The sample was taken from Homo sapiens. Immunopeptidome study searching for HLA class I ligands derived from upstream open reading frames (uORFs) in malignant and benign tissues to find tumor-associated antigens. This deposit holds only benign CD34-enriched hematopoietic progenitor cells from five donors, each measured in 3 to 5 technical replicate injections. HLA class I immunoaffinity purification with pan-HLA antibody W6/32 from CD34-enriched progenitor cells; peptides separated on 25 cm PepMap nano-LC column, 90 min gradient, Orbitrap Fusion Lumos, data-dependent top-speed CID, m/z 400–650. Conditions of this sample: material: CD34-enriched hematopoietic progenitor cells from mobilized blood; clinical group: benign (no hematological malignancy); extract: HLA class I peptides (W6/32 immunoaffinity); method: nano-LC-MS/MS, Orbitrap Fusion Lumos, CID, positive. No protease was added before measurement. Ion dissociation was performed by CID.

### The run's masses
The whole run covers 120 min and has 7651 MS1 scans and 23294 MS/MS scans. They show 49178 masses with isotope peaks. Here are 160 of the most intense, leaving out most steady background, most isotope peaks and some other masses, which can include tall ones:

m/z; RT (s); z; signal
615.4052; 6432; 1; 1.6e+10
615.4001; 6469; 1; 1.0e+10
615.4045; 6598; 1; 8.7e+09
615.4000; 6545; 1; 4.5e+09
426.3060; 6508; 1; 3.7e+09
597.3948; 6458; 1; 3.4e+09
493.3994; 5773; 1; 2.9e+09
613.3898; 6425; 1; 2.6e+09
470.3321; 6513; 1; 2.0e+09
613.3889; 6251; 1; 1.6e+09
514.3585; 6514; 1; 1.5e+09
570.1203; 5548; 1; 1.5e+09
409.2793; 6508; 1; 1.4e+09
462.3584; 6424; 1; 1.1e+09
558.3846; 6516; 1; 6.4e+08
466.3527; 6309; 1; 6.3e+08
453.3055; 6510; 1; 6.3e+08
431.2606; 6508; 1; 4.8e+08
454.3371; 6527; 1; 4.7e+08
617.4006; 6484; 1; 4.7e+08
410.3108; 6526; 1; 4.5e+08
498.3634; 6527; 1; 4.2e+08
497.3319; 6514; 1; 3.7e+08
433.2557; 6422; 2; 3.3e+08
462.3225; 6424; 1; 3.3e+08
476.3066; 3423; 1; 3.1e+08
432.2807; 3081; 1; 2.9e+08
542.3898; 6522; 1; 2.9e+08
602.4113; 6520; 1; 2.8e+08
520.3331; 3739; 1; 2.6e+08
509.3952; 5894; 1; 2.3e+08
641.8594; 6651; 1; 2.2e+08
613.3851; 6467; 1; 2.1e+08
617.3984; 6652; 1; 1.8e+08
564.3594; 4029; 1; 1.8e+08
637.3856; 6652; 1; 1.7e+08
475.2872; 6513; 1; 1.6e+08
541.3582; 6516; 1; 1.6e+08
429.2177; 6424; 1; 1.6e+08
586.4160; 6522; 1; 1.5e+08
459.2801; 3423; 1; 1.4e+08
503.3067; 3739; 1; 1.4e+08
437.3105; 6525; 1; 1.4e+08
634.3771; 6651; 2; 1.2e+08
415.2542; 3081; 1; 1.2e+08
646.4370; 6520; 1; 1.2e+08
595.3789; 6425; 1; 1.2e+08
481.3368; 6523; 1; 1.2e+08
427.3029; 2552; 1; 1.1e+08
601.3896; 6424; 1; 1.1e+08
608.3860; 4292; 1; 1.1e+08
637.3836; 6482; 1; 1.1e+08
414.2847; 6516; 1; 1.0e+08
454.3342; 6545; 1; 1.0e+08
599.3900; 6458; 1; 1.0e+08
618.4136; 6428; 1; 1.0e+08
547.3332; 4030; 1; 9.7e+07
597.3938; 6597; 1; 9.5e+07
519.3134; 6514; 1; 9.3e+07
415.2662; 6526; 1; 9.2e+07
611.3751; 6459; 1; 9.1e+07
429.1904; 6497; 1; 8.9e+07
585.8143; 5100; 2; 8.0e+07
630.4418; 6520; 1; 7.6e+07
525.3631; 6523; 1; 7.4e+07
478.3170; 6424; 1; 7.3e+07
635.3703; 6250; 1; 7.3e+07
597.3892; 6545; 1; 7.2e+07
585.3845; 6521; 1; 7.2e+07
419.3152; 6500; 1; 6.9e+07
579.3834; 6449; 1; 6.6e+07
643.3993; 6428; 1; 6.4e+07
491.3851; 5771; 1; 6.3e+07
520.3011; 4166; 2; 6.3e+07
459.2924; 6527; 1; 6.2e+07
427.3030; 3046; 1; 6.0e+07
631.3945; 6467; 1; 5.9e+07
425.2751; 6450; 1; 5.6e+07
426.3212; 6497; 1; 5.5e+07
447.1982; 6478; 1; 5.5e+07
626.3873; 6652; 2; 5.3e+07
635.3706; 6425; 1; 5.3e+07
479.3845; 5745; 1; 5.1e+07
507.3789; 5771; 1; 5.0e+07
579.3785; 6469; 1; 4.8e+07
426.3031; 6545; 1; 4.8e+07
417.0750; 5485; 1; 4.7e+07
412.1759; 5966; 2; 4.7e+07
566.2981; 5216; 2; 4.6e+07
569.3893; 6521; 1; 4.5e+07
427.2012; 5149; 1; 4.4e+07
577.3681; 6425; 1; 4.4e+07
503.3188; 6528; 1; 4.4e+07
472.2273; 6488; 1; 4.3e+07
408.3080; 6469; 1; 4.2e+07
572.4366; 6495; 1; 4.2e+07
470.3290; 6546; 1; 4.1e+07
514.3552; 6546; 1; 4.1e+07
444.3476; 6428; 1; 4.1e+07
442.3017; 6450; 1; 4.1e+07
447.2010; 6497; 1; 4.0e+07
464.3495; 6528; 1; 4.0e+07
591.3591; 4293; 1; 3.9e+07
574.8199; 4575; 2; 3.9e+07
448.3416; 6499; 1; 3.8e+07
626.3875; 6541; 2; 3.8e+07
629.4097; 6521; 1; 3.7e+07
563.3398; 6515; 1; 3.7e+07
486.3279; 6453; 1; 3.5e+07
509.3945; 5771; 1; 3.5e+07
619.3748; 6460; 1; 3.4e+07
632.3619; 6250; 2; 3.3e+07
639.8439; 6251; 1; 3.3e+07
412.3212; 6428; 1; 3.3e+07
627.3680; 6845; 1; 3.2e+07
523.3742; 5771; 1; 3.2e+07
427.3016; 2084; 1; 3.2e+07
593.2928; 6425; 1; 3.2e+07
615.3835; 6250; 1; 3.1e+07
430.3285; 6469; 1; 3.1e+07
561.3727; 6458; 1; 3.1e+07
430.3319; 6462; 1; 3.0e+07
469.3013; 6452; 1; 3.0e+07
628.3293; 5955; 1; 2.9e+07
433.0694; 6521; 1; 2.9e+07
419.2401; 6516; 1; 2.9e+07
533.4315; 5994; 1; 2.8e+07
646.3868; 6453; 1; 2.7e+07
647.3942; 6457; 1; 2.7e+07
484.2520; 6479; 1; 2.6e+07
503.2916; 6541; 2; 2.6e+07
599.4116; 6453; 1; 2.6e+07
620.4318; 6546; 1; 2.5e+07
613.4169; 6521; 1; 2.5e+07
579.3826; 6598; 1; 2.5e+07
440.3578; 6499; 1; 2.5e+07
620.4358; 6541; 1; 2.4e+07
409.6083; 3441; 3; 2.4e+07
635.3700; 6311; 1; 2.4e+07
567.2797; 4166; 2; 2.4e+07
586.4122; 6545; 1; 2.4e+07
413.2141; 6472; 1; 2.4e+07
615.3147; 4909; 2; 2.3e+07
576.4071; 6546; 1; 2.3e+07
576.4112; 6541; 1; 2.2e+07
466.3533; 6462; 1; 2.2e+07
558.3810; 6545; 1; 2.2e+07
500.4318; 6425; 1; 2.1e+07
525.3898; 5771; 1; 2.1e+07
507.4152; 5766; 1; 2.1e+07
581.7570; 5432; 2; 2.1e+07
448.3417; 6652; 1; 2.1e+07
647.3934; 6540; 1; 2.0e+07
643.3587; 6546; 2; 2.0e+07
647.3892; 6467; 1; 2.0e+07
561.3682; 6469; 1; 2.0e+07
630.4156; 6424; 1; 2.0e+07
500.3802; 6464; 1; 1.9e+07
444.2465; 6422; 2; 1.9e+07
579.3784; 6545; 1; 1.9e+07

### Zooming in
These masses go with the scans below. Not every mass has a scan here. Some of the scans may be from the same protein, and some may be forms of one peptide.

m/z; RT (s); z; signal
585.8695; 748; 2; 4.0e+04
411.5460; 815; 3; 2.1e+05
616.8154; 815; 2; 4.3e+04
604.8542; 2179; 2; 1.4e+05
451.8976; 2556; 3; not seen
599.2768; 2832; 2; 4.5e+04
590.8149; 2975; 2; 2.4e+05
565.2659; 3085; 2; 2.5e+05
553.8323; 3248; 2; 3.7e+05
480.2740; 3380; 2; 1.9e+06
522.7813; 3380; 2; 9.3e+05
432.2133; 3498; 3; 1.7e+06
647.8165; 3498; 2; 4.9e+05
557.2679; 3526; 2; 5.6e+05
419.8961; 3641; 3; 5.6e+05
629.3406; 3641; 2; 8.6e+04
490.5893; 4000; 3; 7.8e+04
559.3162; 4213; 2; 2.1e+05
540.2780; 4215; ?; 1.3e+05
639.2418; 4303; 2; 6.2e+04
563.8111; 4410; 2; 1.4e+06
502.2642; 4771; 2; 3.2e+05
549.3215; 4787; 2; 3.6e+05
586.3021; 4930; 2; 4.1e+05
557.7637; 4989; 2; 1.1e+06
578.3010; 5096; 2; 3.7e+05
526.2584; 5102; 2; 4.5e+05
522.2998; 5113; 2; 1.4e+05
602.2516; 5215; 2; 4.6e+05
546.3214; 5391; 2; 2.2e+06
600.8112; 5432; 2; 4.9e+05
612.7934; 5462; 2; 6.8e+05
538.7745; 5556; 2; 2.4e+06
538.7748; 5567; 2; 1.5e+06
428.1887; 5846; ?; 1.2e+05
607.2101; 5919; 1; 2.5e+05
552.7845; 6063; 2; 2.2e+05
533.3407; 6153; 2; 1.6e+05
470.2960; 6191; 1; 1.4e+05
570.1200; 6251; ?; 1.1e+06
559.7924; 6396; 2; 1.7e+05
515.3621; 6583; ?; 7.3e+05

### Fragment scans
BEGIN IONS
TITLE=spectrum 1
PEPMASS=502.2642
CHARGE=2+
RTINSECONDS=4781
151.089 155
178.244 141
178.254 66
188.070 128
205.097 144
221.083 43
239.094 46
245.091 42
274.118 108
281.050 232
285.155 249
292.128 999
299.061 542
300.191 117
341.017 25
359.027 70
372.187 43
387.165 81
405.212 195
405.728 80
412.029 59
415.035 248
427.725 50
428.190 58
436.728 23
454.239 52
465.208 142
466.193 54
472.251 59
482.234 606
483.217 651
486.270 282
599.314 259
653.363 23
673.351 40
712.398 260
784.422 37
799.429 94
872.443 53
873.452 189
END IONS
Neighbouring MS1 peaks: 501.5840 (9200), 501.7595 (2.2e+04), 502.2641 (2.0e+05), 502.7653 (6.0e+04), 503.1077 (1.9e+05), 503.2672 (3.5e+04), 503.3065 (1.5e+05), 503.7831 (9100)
Ranking:
1. SQNGIVLSW | 0.99
Fragment annotation: 205.10 y1 | 274.12 y2-H2O | 285.16 int(NGI) | 292.13 y2 | 300.19 int(VLS) | 387.17 b4 | 405.21 y3 | 482.23 b5-H2O | 483.22 b5-NH3 | 486.27 y4-H2O | 599.31 b6 | 712.40 b7 | 799.43 b8

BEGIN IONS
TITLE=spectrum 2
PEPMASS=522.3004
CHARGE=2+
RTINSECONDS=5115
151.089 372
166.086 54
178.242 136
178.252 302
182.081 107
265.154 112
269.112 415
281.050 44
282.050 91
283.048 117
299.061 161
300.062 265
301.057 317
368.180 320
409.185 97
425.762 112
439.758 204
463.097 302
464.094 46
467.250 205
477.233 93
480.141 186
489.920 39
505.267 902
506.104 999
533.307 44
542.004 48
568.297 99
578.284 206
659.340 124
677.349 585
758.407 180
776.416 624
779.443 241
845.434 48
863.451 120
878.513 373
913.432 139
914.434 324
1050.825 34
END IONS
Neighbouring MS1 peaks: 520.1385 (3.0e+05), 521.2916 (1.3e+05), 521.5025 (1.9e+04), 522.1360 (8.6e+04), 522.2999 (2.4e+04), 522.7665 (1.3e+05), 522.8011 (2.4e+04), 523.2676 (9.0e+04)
Ranking:
1. FKGSIFVVF | 0.90
Fragment annotation: 166.09 y1 | 265.15 y2 | 439.76 b8++ | 533.31 b5 | 779.44 b7 | 878.51 b8
Further peaks fit a co-eluting peptide: TFDLTVVSY, charge 2, m/z 522.77; its peaks: 182.08 y1 | 269.11 y2 | 368.18 y3 | 467.25 y4 | 477.23 b4 | 568.30 y5 | 578.28 b5 | 677.35 b6 | 776.42 b7 | 863.45 b8

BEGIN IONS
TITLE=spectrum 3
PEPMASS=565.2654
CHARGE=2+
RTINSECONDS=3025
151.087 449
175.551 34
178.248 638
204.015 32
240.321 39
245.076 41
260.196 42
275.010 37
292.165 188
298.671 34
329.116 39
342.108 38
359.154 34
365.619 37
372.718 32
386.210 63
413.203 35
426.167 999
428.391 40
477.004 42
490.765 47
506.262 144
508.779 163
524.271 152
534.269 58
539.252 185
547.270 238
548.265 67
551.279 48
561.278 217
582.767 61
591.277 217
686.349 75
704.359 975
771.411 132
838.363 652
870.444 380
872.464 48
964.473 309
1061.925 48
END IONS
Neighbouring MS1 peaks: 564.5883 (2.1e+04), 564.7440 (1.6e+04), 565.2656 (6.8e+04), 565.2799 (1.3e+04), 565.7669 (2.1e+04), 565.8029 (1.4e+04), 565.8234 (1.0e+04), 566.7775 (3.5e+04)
Ranking:
1. KYPSDLPYM[+15.9949] | 0.99
Fragment annotation: 292.17 b2 | 329.12 y2 | 413.20 int(PSDL) | 426.17 y3 | 539.25 y4 | 591.28 b5 | 686.35 b6-H2O | 704.36 b6 | 838.36 y7 | 964.47 b8

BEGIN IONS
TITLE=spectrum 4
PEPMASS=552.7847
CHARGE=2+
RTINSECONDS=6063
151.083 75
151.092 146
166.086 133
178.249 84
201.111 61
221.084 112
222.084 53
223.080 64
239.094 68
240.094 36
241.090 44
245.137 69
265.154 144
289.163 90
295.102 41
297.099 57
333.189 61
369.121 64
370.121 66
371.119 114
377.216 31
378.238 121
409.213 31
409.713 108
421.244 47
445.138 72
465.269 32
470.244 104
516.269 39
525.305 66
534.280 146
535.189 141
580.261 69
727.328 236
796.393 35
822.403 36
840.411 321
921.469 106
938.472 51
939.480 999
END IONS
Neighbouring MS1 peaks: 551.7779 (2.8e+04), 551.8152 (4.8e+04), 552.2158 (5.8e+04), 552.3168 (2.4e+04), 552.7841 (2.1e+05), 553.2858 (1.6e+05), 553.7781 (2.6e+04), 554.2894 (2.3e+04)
Ranking:
1. LYSTDFIVF | 0.99
Fragment annotation: 166.09 y1 | 265.15 y2 | 378.24 y3 | 525.31 y4 | 580.26 b5 | 727.33 b6 | 822.40 b7-H2O | 840.41 b7 | 921.47 b8-H2O | 939.48 b8

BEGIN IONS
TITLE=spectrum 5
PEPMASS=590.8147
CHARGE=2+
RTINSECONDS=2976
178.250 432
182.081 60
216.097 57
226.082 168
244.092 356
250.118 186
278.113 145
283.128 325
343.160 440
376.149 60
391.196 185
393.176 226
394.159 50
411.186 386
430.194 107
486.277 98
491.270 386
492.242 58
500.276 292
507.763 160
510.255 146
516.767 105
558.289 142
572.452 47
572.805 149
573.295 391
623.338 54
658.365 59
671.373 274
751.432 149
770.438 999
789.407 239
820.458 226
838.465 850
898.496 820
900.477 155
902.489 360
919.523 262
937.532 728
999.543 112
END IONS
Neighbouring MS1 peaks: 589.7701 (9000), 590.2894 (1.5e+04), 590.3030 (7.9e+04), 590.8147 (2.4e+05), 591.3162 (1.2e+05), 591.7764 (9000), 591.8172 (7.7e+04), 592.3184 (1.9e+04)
Ranking:
1. NEVSKIVQTY | 0.99
Fragment annotation: 182.08 y1 | 216.10 a2 | 226.08 b2-H2O | 244.09 b2 | 283.13 y2 | 343.16 b3 | 393.18 y3-H2O | 394.16 y3-NH3 | 411.19 y3 | 430.19 b4 | 491.27 b9-H2O++ | 492.24 y4-H2O | 500.28 b9++ | 510.26 y4 | 558.29 b5 | 623.34 y5 | 671.37 b6 | 751.43 y6 | 770.44 b7 | 820.46 y7-H2O | 838.47 y7 | 898.50 b8 | 919.52 y8-H2O | 937.53 y8 | 999.54 b9

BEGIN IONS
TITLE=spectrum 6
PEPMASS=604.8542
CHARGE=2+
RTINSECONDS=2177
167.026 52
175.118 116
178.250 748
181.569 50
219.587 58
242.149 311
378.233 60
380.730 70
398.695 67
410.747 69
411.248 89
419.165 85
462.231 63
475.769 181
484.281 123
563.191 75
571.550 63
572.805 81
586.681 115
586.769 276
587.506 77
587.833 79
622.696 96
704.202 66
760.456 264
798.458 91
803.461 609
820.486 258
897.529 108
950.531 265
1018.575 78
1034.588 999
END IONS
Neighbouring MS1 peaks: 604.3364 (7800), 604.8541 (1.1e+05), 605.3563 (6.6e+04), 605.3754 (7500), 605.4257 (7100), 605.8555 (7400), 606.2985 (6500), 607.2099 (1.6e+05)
Ranking:
1. LQFPVGRVHR | 0.99
Fragment annotation: 175.12 y1 | 242.15 b2 | 410.75 y7++ | 411.25 y3 | 475.77 y8-NH3++ | 484.28 y8++ | 798.46 b7 | 803.46 y7-NH3 | 820.49 y7 | 897.53 b8 | 950.53 y8-NH3 | 1034.59 b9

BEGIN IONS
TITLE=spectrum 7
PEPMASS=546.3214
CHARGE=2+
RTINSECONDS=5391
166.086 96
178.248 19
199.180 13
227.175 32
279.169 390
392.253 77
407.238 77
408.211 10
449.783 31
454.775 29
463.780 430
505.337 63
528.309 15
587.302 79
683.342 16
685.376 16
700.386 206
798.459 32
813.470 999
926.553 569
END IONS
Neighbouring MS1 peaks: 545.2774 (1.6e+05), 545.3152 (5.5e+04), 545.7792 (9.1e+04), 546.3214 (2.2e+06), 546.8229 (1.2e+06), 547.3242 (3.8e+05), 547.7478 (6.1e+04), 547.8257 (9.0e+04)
Ranking:
1. KETDLLILF | 0.99
Fragment annotation: 166.09 y1 | 199.18 int(LL-CO) | 227.18 int(LL) | 279.17 y2 | 392.25 y3 | 407.24 b7++ | 454.78 b8-H2O++ | 463.78 b8++ | 505.34 y4 | 587.30 b5 | 700.39 b6 | 813.47 b7 | 926.55 b8

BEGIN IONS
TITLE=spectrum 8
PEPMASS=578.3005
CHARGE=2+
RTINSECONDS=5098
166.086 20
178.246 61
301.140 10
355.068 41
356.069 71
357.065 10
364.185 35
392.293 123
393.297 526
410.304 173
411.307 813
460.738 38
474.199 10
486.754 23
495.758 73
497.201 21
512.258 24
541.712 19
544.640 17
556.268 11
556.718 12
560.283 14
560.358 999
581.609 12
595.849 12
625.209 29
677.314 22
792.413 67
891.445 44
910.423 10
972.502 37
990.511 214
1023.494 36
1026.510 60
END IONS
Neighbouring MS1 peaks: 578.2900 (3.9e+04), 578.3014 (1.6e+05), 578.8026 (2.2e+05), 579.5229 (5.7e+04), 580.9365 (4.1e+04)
Ranking:
1. VYTPTDTLVF | 0.90
Fragment annotation: 166.09 y1 | 364.19 b3 | 677.31 b6 | 792.41 y7 | 891.45 b8 | 972.50 b9-H2O | 990.51 b9

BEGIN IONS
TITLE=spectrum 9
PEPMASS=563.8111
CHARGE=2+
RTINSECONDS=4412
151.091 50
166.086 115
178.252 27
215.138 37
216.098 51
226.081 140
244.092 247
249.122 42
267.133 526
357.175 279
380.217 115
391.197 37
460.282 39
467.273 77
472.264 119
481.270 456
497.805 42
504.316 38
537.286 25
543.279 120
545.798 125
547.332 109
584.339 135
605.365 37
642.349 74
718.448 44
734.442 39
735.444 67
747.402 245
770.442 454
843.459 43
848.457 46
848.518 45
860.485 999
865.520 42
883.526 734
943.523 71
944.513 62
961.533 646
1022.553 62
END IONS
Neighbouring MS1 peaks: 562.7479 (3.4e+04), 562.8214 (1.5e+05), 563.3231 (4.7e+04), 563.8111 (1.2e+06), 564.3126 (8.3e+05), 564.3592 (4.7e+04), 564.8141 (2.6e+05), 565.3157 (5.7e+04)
Ranking:
1. NEIKVYITF | 0.99
Fragment annotation: 166.09 y1 | 215.14 int(IT) | 216.10 a2 | 226.08 b2-H2O | 244.09 b2 | 249.12 y2-H2O | 267.13 y2 | 357.18 b3 | 380.22 y3 | 472.26 b8-H2O++ | 481.27 b8++ | 504.32 int(IKVY) | 543.28 y4 | 584.34 b5 | 642.35 y5 | 747.40 b6 | 770.44 y6 | 843.46 b7-NH3 | 860.49 b7 | 865.52 y7-H2O | 883.53 y7 | 943.52 b8-H2O | 944.51 b8-NH3 | 961.53 b8

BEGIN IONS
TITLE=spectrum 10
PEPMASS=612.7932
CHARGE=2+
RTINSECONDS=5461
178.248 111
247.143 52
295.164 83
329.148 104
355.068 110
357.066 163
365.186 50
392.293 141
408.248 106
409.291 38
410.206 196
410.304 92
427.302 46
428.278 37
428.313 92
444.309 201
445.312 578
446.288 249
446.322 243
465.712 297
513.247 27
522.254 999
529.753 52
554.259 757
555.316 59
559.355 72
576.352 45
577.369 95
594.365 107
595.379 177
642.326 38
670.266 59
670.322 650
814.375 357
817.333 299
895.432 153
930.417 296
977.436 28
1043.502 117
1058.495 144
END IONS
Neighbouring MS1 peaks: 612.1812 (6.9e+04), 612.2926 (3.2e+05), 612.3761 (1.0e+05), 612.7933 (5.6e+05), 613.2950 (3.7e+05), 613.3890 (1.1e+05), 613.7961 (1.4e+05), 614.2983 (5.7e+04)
Ranking:
1. QEDPEAFLLY | 0.90
Fragment annotation: 295.16 y2 | 408.25 y3 | 555.32 y4 | 670.27 b6 | 817.33 b7 | 930.42 b8 | 1043.50 b9
Further peaks fit a co-eluting peptide: VFYPYPQYF, charge 2, m/z 612.29; its peaks: 247.14 b2 | 329.15 y2 | 410.21 b3 | 554.26 y4 | 670.32 b5 | 814.38 y6 | 895.43 b7 | 977.44 y7 | 1058.50 b8

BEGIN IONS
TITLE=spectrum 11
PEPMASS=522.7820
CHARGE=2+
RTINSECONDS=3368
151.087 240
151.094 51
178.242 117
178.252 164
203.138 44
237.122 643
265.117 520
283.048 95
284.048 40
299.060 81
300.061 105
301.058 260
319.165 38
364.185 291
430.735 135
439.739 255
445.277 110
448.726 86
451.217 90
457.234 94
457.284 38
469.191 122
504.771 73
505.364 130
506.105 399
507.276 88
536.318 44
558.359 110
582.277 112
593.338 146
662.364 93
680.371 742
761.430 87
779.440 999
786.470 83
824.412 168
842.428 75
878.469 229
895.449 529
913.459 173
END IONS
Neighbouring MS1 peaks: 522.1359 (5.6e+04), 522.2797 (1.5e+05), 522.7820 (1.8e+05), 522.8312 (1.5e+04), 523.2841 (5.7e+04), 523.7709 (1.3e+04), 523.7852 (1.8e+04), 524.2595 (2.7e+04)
Ranking:
1. EELDLNKAL | 0.90
2. EEVEINKAL | 0.05
Fragment annotation (best match): 203.14 y2 | 445.28 y4 | 448.73 b8-NH3++ | 457.23 b8++ | 469.19 b4-H2O | 558.36 y5 | 582.28 b5-H2O | 786.47 y7 | 824.41 b7-H2O | 842.43 b7 | 895.45 b8-H2O | 913.46 b8
Further peaks fit a co-eluting peptide: TYVSGTLRF, charge 2, m/z 522.28; its peaks: 265.12 b2 | 364.19 b3 | 451.22 b4 | 536.32 y4 | 593.34 y5 | 680.37 y6 | 779.44 y7 | 878.47 b8

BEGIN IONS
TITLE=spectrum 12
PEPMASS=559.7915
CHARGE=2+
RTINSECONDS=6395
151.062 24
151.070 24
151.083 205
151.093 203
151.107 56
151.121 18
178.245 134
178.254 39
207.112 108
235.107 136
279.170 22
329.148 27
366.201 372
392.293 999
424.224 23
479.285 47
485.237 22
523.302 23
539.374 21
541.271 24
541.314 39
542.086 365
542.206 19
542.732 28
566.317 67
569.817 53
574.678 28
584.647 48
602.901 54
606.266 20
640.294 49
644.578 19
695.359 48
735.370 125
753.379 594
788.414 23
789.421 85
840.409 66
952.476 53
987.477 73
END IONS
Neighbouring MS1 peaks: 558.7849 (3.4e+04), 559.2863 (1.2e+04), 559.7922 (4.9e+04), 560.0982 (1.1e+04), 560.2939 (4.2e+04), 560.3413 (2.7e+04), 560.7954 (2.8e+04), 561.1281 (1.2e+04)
Ranking:
1. FYIESISFL | 0.99
Fragment annotation: 279.17 y2 | 366.20 y3 | 424.22 b3 | 479.29 y4 | 566.32 y5 | 640.29 b5 | 695.36 y6 | 735.37 b6-H2O | 753.38 b6 | 840.41 b7 | 987.48 b8

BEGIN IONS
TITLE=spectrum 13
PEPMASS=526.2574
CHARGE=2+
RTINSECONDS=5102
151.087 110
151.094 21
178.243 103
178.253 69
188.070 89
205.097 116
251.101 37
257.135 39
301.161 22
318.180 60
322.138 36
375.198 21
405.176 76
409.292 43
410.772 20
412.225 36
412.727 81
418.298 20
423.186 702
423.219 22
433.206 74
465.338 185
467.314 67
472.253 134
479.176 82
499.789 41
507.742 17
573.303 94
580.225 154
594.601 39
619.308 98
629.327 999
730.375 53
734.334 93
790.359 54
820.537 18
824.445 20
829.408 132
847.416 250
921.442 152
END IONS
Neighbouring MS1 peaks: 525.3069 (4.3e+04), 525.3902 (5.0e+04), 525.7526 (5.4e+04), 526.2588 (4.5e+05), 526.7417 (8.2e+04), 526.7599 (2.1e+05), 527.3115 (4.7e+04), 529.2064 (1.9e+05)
Ranking:
1. SYATPVDLW | 0.99
Fragment annotation: 205.10 y1 | 251.10 b2 | 318.18 y2 | 322.14 b3 | 405.18 b4-H2O | 423.19 b4 | 433.21 y3 | 619.31 b6 | 629.33 y5 | 730.38 y6 | 734.33 b7 | 829.41 b8-H2O | 847.42 b8

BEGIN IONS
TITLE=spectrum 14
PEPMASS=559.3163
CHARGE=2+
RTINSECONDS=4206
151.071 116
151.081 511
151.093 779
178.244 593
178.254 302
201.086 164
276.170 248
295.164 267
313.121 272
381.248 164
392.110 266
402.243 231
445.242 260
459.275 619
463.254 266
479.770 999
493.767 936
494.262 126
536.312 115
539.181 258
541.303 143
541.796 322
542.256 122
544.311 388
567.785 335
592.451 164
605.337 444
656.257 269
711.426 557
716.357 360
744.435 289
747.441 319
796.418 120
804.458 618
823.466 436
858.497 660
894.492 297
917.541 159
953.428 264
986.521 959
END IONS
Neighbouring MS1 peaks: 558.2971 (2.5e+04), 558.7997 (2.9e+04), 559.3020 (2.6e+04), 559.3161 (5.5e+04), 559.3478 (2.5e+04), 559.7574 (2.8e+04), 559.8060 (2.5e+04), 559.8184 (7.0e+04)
Ranking:
1. AELGPLNKYL | 0.98
Fragment annotation: 201.09 b2 | 295.16 y2 | 381.25 int(LGPL) | 459.28 y8++ | 493.77 b9++ | 747.44 y6 | 804.46 y7 | 823.47 b8 | 917.54 y8 | 986.52 b9

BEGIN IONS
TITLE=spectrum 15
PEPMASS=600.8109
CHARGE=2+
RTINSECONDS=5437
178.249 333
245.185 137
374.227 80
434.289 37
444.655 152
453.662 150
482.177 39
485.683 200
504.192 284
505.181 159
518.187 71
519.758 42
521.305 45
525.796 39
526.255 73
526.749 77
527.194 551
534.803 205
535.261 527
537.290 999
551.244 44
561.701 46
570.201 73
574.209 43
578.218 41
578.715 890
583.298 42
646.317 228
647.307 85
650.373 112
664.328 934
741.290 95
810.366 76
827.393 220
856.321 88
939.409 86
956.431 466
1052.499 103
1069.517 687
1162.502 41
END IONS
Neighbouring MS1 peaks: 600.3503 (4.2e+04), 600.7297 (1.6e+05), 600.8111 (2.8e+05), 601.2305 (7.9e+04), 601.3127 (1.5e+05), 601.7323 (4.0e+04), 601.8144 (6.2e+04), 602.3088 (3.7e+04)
Ranking:
1. VYSNSIYELL | 0.99
Fragment annotation: 245.19 y2 | 374.23 y3 | 537.29 y4 | 551.24 b5 | 646.32 b6-H2O | 647.31 b6-NH3 | 650.37 y5 | 664.33 b6 | 810.37 b7-NH3 | 827.39 b7 | 939.41 b8-NH3 | 956.43 b8 | 1052.50 b9-NH3 | 1069.52 b9

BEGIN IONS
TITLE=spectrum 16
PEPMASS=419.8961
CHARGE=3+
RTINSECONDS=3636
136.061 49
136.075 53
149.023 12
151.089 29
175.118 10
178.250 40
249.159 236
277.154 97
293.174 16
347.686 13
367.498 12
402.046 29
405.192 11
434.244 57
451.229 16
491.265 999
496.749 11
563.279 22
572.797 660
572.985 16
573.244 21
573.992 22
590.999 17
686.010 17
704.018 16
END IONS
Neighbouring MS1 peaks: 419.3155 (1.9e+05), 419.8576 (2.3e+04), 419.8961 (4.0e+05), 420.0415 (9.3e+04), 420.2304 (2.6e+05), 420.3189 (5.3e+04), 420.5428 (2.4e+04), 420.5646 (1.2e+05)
Ranking:
1. IYNFRIFER | 0.99
Fragment annotation: 136.08 immonium Y | 175.12 y1 | 249.16 a2 | 277.15 b2 | 347.69 b5++ | 434.24 y6++ | 451.23 y3 | 491.27 y7++ | 572.80 y8++

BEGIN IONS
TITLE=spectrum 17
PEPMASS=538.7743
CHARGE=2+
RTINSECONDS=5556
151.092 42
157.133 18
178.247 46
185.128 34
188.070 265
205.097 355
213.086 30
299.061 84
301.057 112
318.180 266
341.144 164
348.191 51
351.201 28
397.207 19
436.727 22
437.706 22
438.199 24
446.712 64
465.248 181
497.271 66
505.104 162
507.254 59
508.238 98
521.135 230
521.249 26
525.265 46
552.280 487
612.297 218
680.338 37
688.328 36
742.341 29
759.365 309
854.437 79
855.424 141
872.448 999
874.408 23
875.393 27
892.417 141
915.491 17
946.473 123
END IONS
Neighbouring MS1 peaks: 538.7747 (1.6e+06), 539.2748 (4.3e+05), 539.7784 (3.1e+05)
Ranking:
1. ALPDQSFLW | 0.99
Fragment annotation: 157.13 a2 | 185.13 b2 | 205.10 y1 | 213.09 int(PD) | 318.18 y2 | 341.14 int(PDQ) | 348.19 int(SFL) | 397.21 b4 | 465.25 y3 | 497.27 a5 | 507.25 b5-H2O | 508.24 b5-NH3 | 525.27 b5 | 552.28 y4 | 612.30 b6 | 680.34 y5 | 688.33 int(PDQSFL) | 742.34 b7-NH3 | 759.37 b7 | 854.44 b8-H2O | 855.42 b8-NH3 | 872.45 b8 | 874.41 y7-H2O | 875.39 y7-NH3 | 892.42 y7

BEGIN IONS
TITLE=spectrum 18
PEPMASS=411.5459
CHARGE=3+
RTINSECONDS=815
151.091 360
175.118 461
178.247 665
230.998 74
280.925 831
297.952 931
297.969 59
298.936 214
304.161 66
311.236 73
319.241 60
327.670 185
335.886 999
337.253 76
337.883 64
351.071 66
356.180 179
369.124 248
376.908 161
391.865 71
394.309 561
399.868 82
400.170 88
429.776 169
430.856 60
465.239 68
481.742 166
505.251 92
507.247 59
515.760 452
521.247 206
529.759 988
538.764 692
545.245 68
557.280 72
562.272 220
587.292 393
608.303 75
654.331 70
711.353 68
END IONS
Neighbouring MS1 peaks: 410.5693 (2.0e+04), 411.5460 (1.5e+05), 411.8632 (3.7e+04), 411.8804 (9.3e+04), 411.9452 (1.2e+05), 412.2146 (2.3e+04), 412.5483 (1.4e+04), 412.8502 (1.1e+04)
Ranking:
1. RNFSGPRNER | 0.99
Fragment annotation: 175.12 y1 | 304.16 y2 | 327.67 y5-NH3++ | 356.18 y6-NH3++ | 465.24 b8++ | 481.74 y8++ | 505.25 b4 | 521.25 b9-NH3++ | 529.76 b9++ | 538.76 y9++ | 545.25 b5-NH3 | 557.28 y4-NH3 | 562.27 b5 | 654.33 y5-NH3 | 711.35 y6-NH3

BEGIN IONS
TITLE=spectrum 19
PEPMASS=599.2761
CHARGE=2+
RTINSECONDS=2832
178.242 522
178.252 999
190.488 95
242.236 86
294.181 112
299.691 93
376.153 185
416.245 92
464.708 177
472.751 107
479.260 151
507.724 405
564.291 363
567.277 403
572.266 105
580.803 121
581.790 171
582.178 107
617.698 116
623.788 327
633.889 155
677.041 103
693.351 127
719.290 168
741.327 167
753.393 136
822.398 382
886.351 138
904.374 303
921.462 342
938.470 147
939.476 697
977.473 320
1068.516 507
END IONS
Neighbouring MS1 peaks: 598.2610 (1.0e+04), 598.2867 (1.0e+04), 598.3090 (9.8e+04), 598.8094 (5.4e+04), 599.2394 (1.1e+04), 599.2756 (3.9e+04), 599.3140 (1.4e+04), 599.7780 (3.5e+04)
Ranking:
1. M[+15.9949]EVEVDGQKF | 0.99
Fragment annotation: 294.18 y2 | 376.15 b3 | 479.26 y4 | 567.28 prec-CH4SO++ | 693.35 y6 | 719.29 b6 | 822.40 y7 | 886.35 b8-H2O | 904.37 b8 | 921.46 y8

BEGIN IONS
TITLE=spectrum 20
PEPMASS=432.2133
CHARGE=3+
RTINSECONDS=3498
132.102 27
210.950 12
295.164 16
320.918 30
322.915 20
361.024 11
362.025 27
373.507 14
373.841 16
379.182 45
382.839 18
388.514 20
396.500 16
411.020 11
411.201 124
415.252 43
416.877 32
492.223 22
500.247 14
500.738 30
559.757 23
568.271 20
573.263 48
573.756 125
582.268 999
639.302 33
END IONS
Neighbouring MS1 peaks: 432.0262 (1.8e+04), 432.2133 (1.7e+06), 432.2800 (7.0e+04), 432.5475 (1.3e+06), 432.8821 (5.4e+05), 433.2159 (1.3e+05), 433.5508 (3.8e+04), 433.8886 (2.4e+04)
Ranking:
1. FYHKYFNYL | 0.90
Fragment annotation: 132.10 y1 | 295.16 y2 | 492.22 b7-NH3++ | 500.74 b7++ | 573.26 b8-H2O++ | 573.76 b8-NH3++ | 582.27 b8++

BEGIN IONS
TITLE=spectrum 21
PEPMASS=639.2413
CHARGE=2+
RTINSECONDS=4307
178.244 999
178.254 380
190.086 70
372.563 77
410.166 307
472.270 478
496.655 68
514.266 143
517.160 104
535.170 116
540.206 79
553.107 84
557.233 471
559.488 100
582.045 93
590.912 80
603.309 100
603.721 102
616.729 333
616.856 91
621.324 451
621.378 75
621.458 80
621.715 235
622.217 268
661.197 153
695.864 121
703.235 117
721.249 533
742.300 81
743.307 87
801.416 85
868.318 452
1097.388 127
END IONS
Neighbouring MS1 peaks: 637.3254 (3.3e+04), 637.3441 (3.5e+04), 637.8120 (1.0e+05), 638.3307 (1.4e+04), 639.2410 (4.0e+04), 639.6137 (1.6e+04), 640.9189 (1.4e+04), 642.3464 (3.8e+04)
Ranking:
1. EEM[+15.9949]EWFNNY | 0.90
Fragment annotation: 410.17 y3 | 517.16 b4-H2O | 535.17 b4 | 540.21 y4-NH3 | 557.23 y4 | 703.24 b5-H2O | 721.25 b5 | 743.31 y5 | 868.32 b6

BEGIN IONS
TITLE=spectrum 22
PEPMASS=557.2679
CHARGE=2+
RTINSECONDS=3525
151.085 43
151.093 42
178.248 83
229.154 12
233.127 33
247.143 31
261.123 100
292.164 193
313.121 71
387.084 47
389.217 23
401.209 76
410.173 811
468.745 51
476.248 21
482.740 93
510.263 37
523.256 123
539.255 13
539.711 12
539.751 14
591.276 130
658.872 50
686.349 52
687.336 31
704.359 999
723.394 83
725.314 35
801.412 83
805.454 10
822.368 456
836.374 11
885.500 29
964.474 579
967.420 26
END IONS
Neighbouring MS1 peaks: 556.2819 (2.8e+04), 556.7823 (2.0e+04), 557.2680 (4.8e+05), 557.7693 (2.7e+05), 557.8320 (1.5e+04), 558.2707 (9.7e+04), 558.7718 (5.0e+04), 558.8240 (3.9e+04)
Compared with scan 3, this peptide measures about 15.99 Da lighter. Recurring here: scan 3's b2, b5, b6 and b8. Shifted by that mass: that scan's y2 to 313.12, y3 to 410.17, y4 to 523.26, y7 to 822.37.
Ranking:
1. KYPSDLPYM | 0.99
Fragment annotation: 233.13 int(YP-CO) | 261.12 int(YP) | 292.16 b2 | 313.12 y2 | 389.22 b3 | 401.21 b7++ | 410.17 y3 | 476.25 b4 | 482.74 b8++ | 523.26 y4 | 591.28 b5 | 686.35 b6-H2O | 687.34 b6-NH3 | 704.36 b6 | 725.31 y6 | 801.41 b7 | 822.37 y7 | 964.47 b8 | 967.42 y8-H2O

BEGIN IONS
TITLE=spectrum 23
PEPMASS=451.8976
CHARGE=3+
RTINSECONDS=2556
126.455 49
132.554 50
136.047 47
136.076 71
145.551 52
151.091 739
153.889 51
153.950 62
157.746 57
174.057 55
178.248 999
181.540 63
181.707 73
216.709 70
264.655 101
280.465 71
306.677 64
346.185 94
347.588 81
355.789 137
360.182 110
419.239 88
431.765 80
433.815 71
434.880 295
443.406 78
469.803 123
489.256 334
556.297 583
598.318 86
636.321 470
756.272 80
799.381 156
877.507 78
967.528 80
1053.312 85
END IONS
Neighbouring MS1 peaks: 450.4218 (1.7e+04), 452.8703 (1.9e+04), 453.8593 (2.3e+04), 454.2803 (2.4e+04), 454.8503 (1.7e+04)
Ranking: none found

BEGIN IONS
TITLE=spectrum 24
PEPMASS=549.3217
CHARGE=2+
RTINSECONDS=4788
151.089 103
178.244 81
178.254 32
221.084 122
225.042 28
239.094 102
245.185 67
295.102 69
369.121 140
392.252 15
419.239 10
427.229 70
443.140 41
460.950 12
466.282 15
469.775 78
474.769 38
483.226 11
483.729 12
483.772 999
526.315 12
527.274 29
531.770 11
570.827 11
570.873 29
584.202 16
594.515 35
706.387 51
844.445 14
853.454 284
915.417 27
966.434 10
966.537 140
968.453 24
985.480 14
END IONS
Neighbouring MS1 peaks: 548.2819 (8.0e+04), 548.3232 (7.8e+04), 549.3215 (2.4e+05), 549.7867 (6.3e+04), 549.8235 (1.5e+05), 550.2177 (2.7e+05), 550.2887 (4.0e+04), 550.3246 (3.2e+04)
Ranking:
1. YVRTSVFLL | 0.98
Fragment annotation: 245.19 y2 | 392.25 y3 | 419.24 b3 | 427.23 b7++ | 474.77 b8-H2O++ | 483.77 b8++ | 706.39 b6 | 853.45 b7 | 966.54 b8

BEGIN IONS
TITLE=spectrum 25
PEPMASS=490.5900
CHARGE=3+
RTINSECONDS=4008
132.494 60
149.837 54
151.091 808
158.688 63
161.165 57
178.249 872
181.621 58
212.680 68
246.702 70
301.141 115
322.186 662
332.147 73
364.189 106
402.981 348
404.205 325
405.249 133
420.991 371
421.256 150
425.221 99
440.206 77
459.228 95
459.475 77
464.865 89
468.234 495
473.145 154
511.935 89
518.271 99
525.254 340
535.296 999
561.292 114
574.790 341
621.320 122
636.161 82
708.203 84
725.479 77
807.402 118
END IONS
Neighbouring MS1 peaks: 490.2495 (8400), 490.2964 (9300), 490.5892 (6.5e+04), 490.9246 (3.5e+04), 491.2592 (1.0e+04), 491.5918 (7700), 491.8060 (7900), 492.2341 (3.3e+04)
Ranking:
1. KYITDWQNVFR | 0.99
Fragment annotation: 322.19 y2 | 404.21 b6++ | 405.25 b3 | 421.26 y3 | 425.22 y6++ | 459.23 b7-H2O++ | 468.23 b7++ | 518.27 y4-NH3 | 525.25 b8++ | 535.30 y4 | 574.79 b9++ | 621.32 b5 | 807.40 b6

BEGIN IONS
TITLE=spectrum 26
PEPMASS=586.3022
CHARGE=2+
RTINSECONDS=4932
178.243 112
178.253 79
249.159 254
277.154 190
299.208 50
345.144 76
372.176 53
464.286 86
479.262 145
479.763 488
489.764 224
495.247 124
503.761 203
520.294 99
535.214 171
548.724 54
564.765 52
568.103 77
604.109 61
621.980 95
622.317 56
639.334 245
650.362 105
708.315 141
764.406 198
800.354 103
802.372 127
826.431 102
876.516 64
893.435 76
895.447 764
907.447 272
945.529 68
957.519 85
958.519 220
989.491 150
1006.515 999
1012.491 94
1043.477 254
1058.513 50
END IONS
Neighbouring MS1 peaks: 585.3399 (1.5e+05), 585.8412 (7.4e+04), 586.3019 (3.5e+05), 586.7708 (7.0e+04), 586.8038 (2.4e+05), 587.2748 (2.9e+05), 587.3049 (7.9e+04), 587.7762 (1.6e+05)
Ranking:
1. IYNMWVSLF-[-0.9840] | 0.99
Fragment annotation: 249.16 a2 | 277.15 b2 | 464.29 y4 | 650.36 y5 | 708.32 b5 | 895.45 y7 | 989.49 b8-H2O | 1058.51 y8

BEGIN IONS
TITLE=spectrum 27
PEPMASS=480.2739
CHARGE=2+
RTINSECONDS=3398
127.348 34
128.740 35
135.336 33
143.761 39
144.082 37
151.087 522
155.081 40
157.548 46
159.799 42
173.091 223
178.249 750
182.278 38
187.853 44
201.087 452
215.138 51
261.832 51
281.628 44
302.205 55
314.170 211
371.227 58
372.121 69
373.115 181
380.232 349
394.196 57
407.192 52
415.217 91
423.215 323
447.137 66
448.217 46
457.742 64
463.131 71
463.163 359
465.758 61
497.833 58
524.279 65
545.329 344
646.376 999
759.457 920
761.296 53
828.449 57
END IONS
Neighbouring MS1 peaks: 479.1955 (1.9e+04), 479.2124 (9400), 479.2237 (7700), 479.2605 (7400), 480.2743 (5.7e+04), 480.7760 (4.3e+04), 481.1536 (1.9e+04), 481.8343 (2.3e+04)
Ranking:
1. AEITDKLGL | 0.99
Fragment annotation: 173.09 a2 | 201.09 b2 | 215.14 int(IT) | 302.21 y3 | 314.17 b3 | 371.23 y7-H2O++ | 380.23 y7++ | 415.22 b4 | 545.33 y5 | 646.38 y6 | 759.46 y7 | 828.45 b8

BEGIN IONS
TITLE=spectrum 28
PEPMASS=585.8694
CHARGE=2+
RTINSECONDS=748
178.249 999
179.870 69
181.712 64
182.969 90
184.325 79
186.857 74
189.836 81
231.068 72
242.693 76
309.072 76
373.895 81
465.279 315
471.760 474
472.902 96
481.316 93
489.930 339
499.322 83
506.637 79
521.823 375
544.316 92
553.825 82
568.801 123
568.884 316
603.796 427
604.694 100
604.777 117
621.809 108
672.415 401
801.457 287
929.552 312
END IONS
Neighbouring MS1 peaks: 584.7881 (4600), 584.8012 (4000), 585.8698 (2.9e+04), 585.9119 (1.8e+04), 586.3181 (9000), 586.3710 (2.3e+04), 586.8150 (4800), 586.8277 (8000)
Ranking:
1. KLKEKQIQR | 0.99
Fragment annotation: 465.28 y7++ | 481.32 b4-H2O | 499.32 b4 | 521.82 y8++ | 544.32 y4 | 672.42 y5 | 801.46 y6 | 929.55 y7

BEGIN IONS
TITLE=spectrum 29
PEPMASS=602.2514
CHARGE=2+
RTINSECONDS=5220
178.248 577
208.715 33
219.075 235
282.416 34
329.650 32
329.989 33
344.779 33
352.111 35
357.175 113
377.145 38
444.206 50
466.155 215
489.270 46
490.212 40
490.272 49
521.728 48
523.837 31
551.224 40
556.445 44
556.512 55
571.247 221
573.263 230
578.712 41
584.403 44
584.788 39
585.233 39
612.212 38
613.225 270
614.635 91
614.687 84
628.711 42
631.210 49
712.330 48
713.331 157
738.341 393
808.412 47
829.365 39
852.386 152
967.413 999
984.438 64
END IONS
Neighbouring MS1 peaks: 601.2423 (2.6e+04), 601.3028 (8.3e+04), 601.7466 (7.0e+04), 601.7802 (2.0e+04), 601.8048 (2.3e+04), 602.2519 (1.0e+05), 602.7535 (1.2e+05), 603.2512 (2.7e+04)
Ranking: no peptide assigned

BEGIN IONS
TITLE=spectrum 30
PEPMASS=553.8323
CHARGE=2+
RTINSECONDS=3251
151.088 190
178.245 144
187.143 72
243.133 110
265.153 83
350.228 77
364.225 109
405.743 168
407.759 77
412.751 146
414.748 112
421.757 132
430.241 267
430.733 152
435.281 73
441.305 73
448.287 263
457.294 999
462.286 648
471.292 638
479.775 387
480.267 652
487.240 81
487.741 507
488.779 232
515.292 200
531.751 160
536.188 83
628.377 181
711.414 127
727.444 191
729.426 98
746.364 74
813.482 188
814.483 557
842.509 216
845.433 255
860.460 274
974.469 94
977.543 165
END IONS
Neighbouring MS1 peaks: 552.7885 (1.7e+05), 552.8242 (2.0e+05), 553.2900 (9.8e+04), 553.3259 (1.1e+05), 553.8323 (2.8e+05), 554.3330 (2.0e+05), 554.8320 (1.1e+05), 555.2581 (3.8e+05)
Ranking:
1. RETKLTLVF | 0.99
Fragment annotation: 265.15 y2 | 412.75 b7-H2O++ | 421.76 b7++ | 462.29 b8-H2O++ | 471.29 b8++ | 515.29 b4 | 628.38 b5 | 711.41 b6-H2O | 729.43 b6 | 842.51 b7

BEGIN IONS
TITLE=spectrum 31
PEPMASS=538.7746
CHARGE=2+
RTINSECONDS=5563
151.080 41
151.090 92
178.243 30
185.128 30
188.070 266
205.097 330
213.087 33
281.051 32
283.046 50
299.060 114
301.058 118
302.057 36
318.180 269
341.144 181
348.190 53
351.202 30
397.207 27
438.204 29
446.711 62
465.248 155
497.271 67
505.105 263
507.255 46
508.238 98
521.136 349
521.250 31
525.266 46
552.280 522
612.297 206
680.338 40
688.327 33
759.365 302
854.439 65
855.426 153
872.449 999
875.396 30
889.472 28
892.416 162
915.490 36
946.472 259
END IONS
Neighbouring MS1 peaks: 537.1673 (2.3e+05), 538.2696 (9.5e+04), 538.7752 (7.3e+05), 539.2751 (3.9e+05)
The same precursor as scan 17 and at about the same time. Recurring here: that scan's b7, b8, y1, y2, y3, y4, y5 and y7.
Ranking:
1. ALPDQSFLW | 0.99
Fragment annotation: 185.13 b2 | 205.10 y1 | 213.09 int(PD) | 318.18 y2 | 341.14 int(PDQ) | 348.19 int(SFL) | 397.21 b4 | 465.25 y3 | 497.27 a5 | 507.26 b5-H2O | 508.24 b5-NH3 | 525.27 b5 | 552.28 y4 | 612.30 b6 | 680.34 y5 | 688.33 int(PDQSFL) | 759.37 b7 | 854.44 b8-H2O | 855.43 b8-NH3 | 872.45 b8 | 875.40 y7-NH3 | 892.42 y7

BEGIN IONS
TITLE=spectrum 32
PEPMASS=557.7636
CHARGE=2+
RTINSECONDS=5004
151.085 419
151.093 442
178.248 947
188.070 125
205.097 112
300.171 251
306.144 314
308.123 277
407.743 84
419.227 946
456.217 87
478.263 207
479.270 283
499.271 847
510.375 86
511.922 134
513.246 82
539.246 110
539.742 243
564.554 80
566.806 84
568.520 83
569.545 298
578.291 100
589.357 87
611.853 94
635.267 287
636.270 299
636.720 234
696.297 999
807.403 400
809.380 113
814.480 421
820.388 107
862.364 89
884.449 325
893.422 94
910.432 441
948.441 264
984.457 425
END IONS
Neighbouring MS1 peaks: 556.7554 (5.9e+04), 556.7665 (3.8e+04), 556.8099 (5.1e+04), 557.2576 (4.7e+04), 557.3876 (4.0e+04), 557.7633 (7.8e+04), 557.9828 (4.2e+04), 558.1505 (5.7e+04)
Ranking:
1. GYSPYQLTW | 0.99
Fragment annotation: 205.10 y1 | 306.14 y2 | 308.12 b3 | 419.23 y3 | 696.30 b6 | 807.40 y6 | 809.38 b7 | 910.43 b8

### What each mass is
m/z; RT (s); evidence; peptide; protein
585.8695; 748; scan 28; KLKEKQIQR; NUB1
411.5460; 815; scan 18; RNFSGPRNER; PRRC2C
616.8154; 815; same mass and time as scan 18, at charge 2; RNFSGPRNER; PRRC2C
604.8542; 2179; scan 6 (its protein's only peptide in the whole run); LQFPVGRVHR; H2AC4 (or a close relative) (rests on one peptide)
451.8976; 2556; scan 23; unknown; -
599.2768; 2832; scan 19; M[+15.9949]EVEVDGQKF; ILF3 (or a close relative)
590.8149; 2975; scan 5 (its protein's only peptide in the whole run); NEVSKIVQTY; ACTN1 (rests on one peptide)
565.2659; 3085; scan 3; KYPSDLPYM[+15.9949]; ERG
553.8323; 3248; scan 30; RETKLTLVF; CDK6
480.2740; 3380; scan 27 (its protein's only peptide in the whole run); AEITDKLGL; ARF1 (or a close relative) (rests on one peptide)
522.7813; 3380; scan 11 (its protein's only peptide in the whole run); EELDLNKAL; WAPL (rests on one peptide)
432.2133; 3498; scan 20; FYHKYFNYL; EXT2
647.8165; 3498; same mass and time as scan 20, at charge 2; FYHKYFNYL; EXT2
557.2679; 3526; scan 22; KYPSDLPYM; ERG
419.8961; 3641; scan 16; IYNFRIFER; UBAC2
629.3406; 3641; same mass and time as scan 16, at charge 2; IYNFRIFER; UBAC2
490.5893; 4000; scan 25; KYITDWQNVFR; PDCD6
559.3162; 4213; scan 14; AELGPLNKYL; SYK
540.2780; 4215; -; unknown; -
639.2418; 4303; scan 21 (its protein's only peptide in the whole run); EEM[+15.9949]EWFNNY; GINS1 (rests on one peptide)
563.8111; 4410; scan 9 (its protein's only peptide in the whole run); NEIKVYITF; CPA3 (rests on one peptide)
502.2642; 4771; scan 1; SQNGIVLSW; ATF7IP
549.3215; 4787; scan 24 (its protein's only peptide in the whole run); YVRTSVFLL; FAM234B (rests on one peptide)
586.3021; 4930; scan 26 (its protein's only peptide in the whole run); IYNMWVSLF-[-0.9840]; SLC12A1 (rests on one peptide)
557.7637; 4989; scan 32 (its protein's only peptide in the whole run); GYSPYQLTW; NFKBIA (rests on one peptide)
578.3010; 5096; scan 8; VYTPTDTLVF; KDM2A
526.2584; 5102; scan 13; SYATPVDLW; CDK6
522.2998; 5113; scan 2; FKGSIFVVF; SSB
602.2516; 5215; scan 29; unknown; -
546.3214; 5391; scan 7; KETDLLILF; SSB
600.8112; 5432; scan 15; VYSNSIYELL; STING1
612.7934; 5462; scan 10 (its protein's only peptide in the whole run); QEDPEAFLLY; RRP8 (rests on one peptide)
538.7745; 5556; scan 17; ALPDQSFLW; PDCD6
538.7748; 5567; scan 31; ALPDQSFLW; PDCD6
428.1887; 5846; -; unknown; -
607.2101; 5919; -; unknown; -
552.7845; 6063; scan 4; LYSTDFIVF; ZNF292
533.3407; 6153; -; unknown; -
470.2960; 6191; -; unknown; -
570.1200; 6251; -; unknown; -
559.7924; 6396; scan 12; FYIESISFL; FRMD4B
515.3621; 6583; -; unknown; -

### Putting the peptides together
- Scans 2 and 7: 2 peptides of Lupus La protein (SSB, P05455). These scans cover residues 150-158 and 176-184 of its 408 residues.
- Scans 13 and 30: 2 peptides of Cyclin-dependent kinase 6 (CDK6, Q00534). These scans cover residues 90-98 and 195-203 of its 326 residues.
- Scans 17, 25 and 31: 2 peptides of Programmed cell death protein 6 (PDCD6, O75340). These scans cover residues 21-29 and 90-100 of its 191 residues.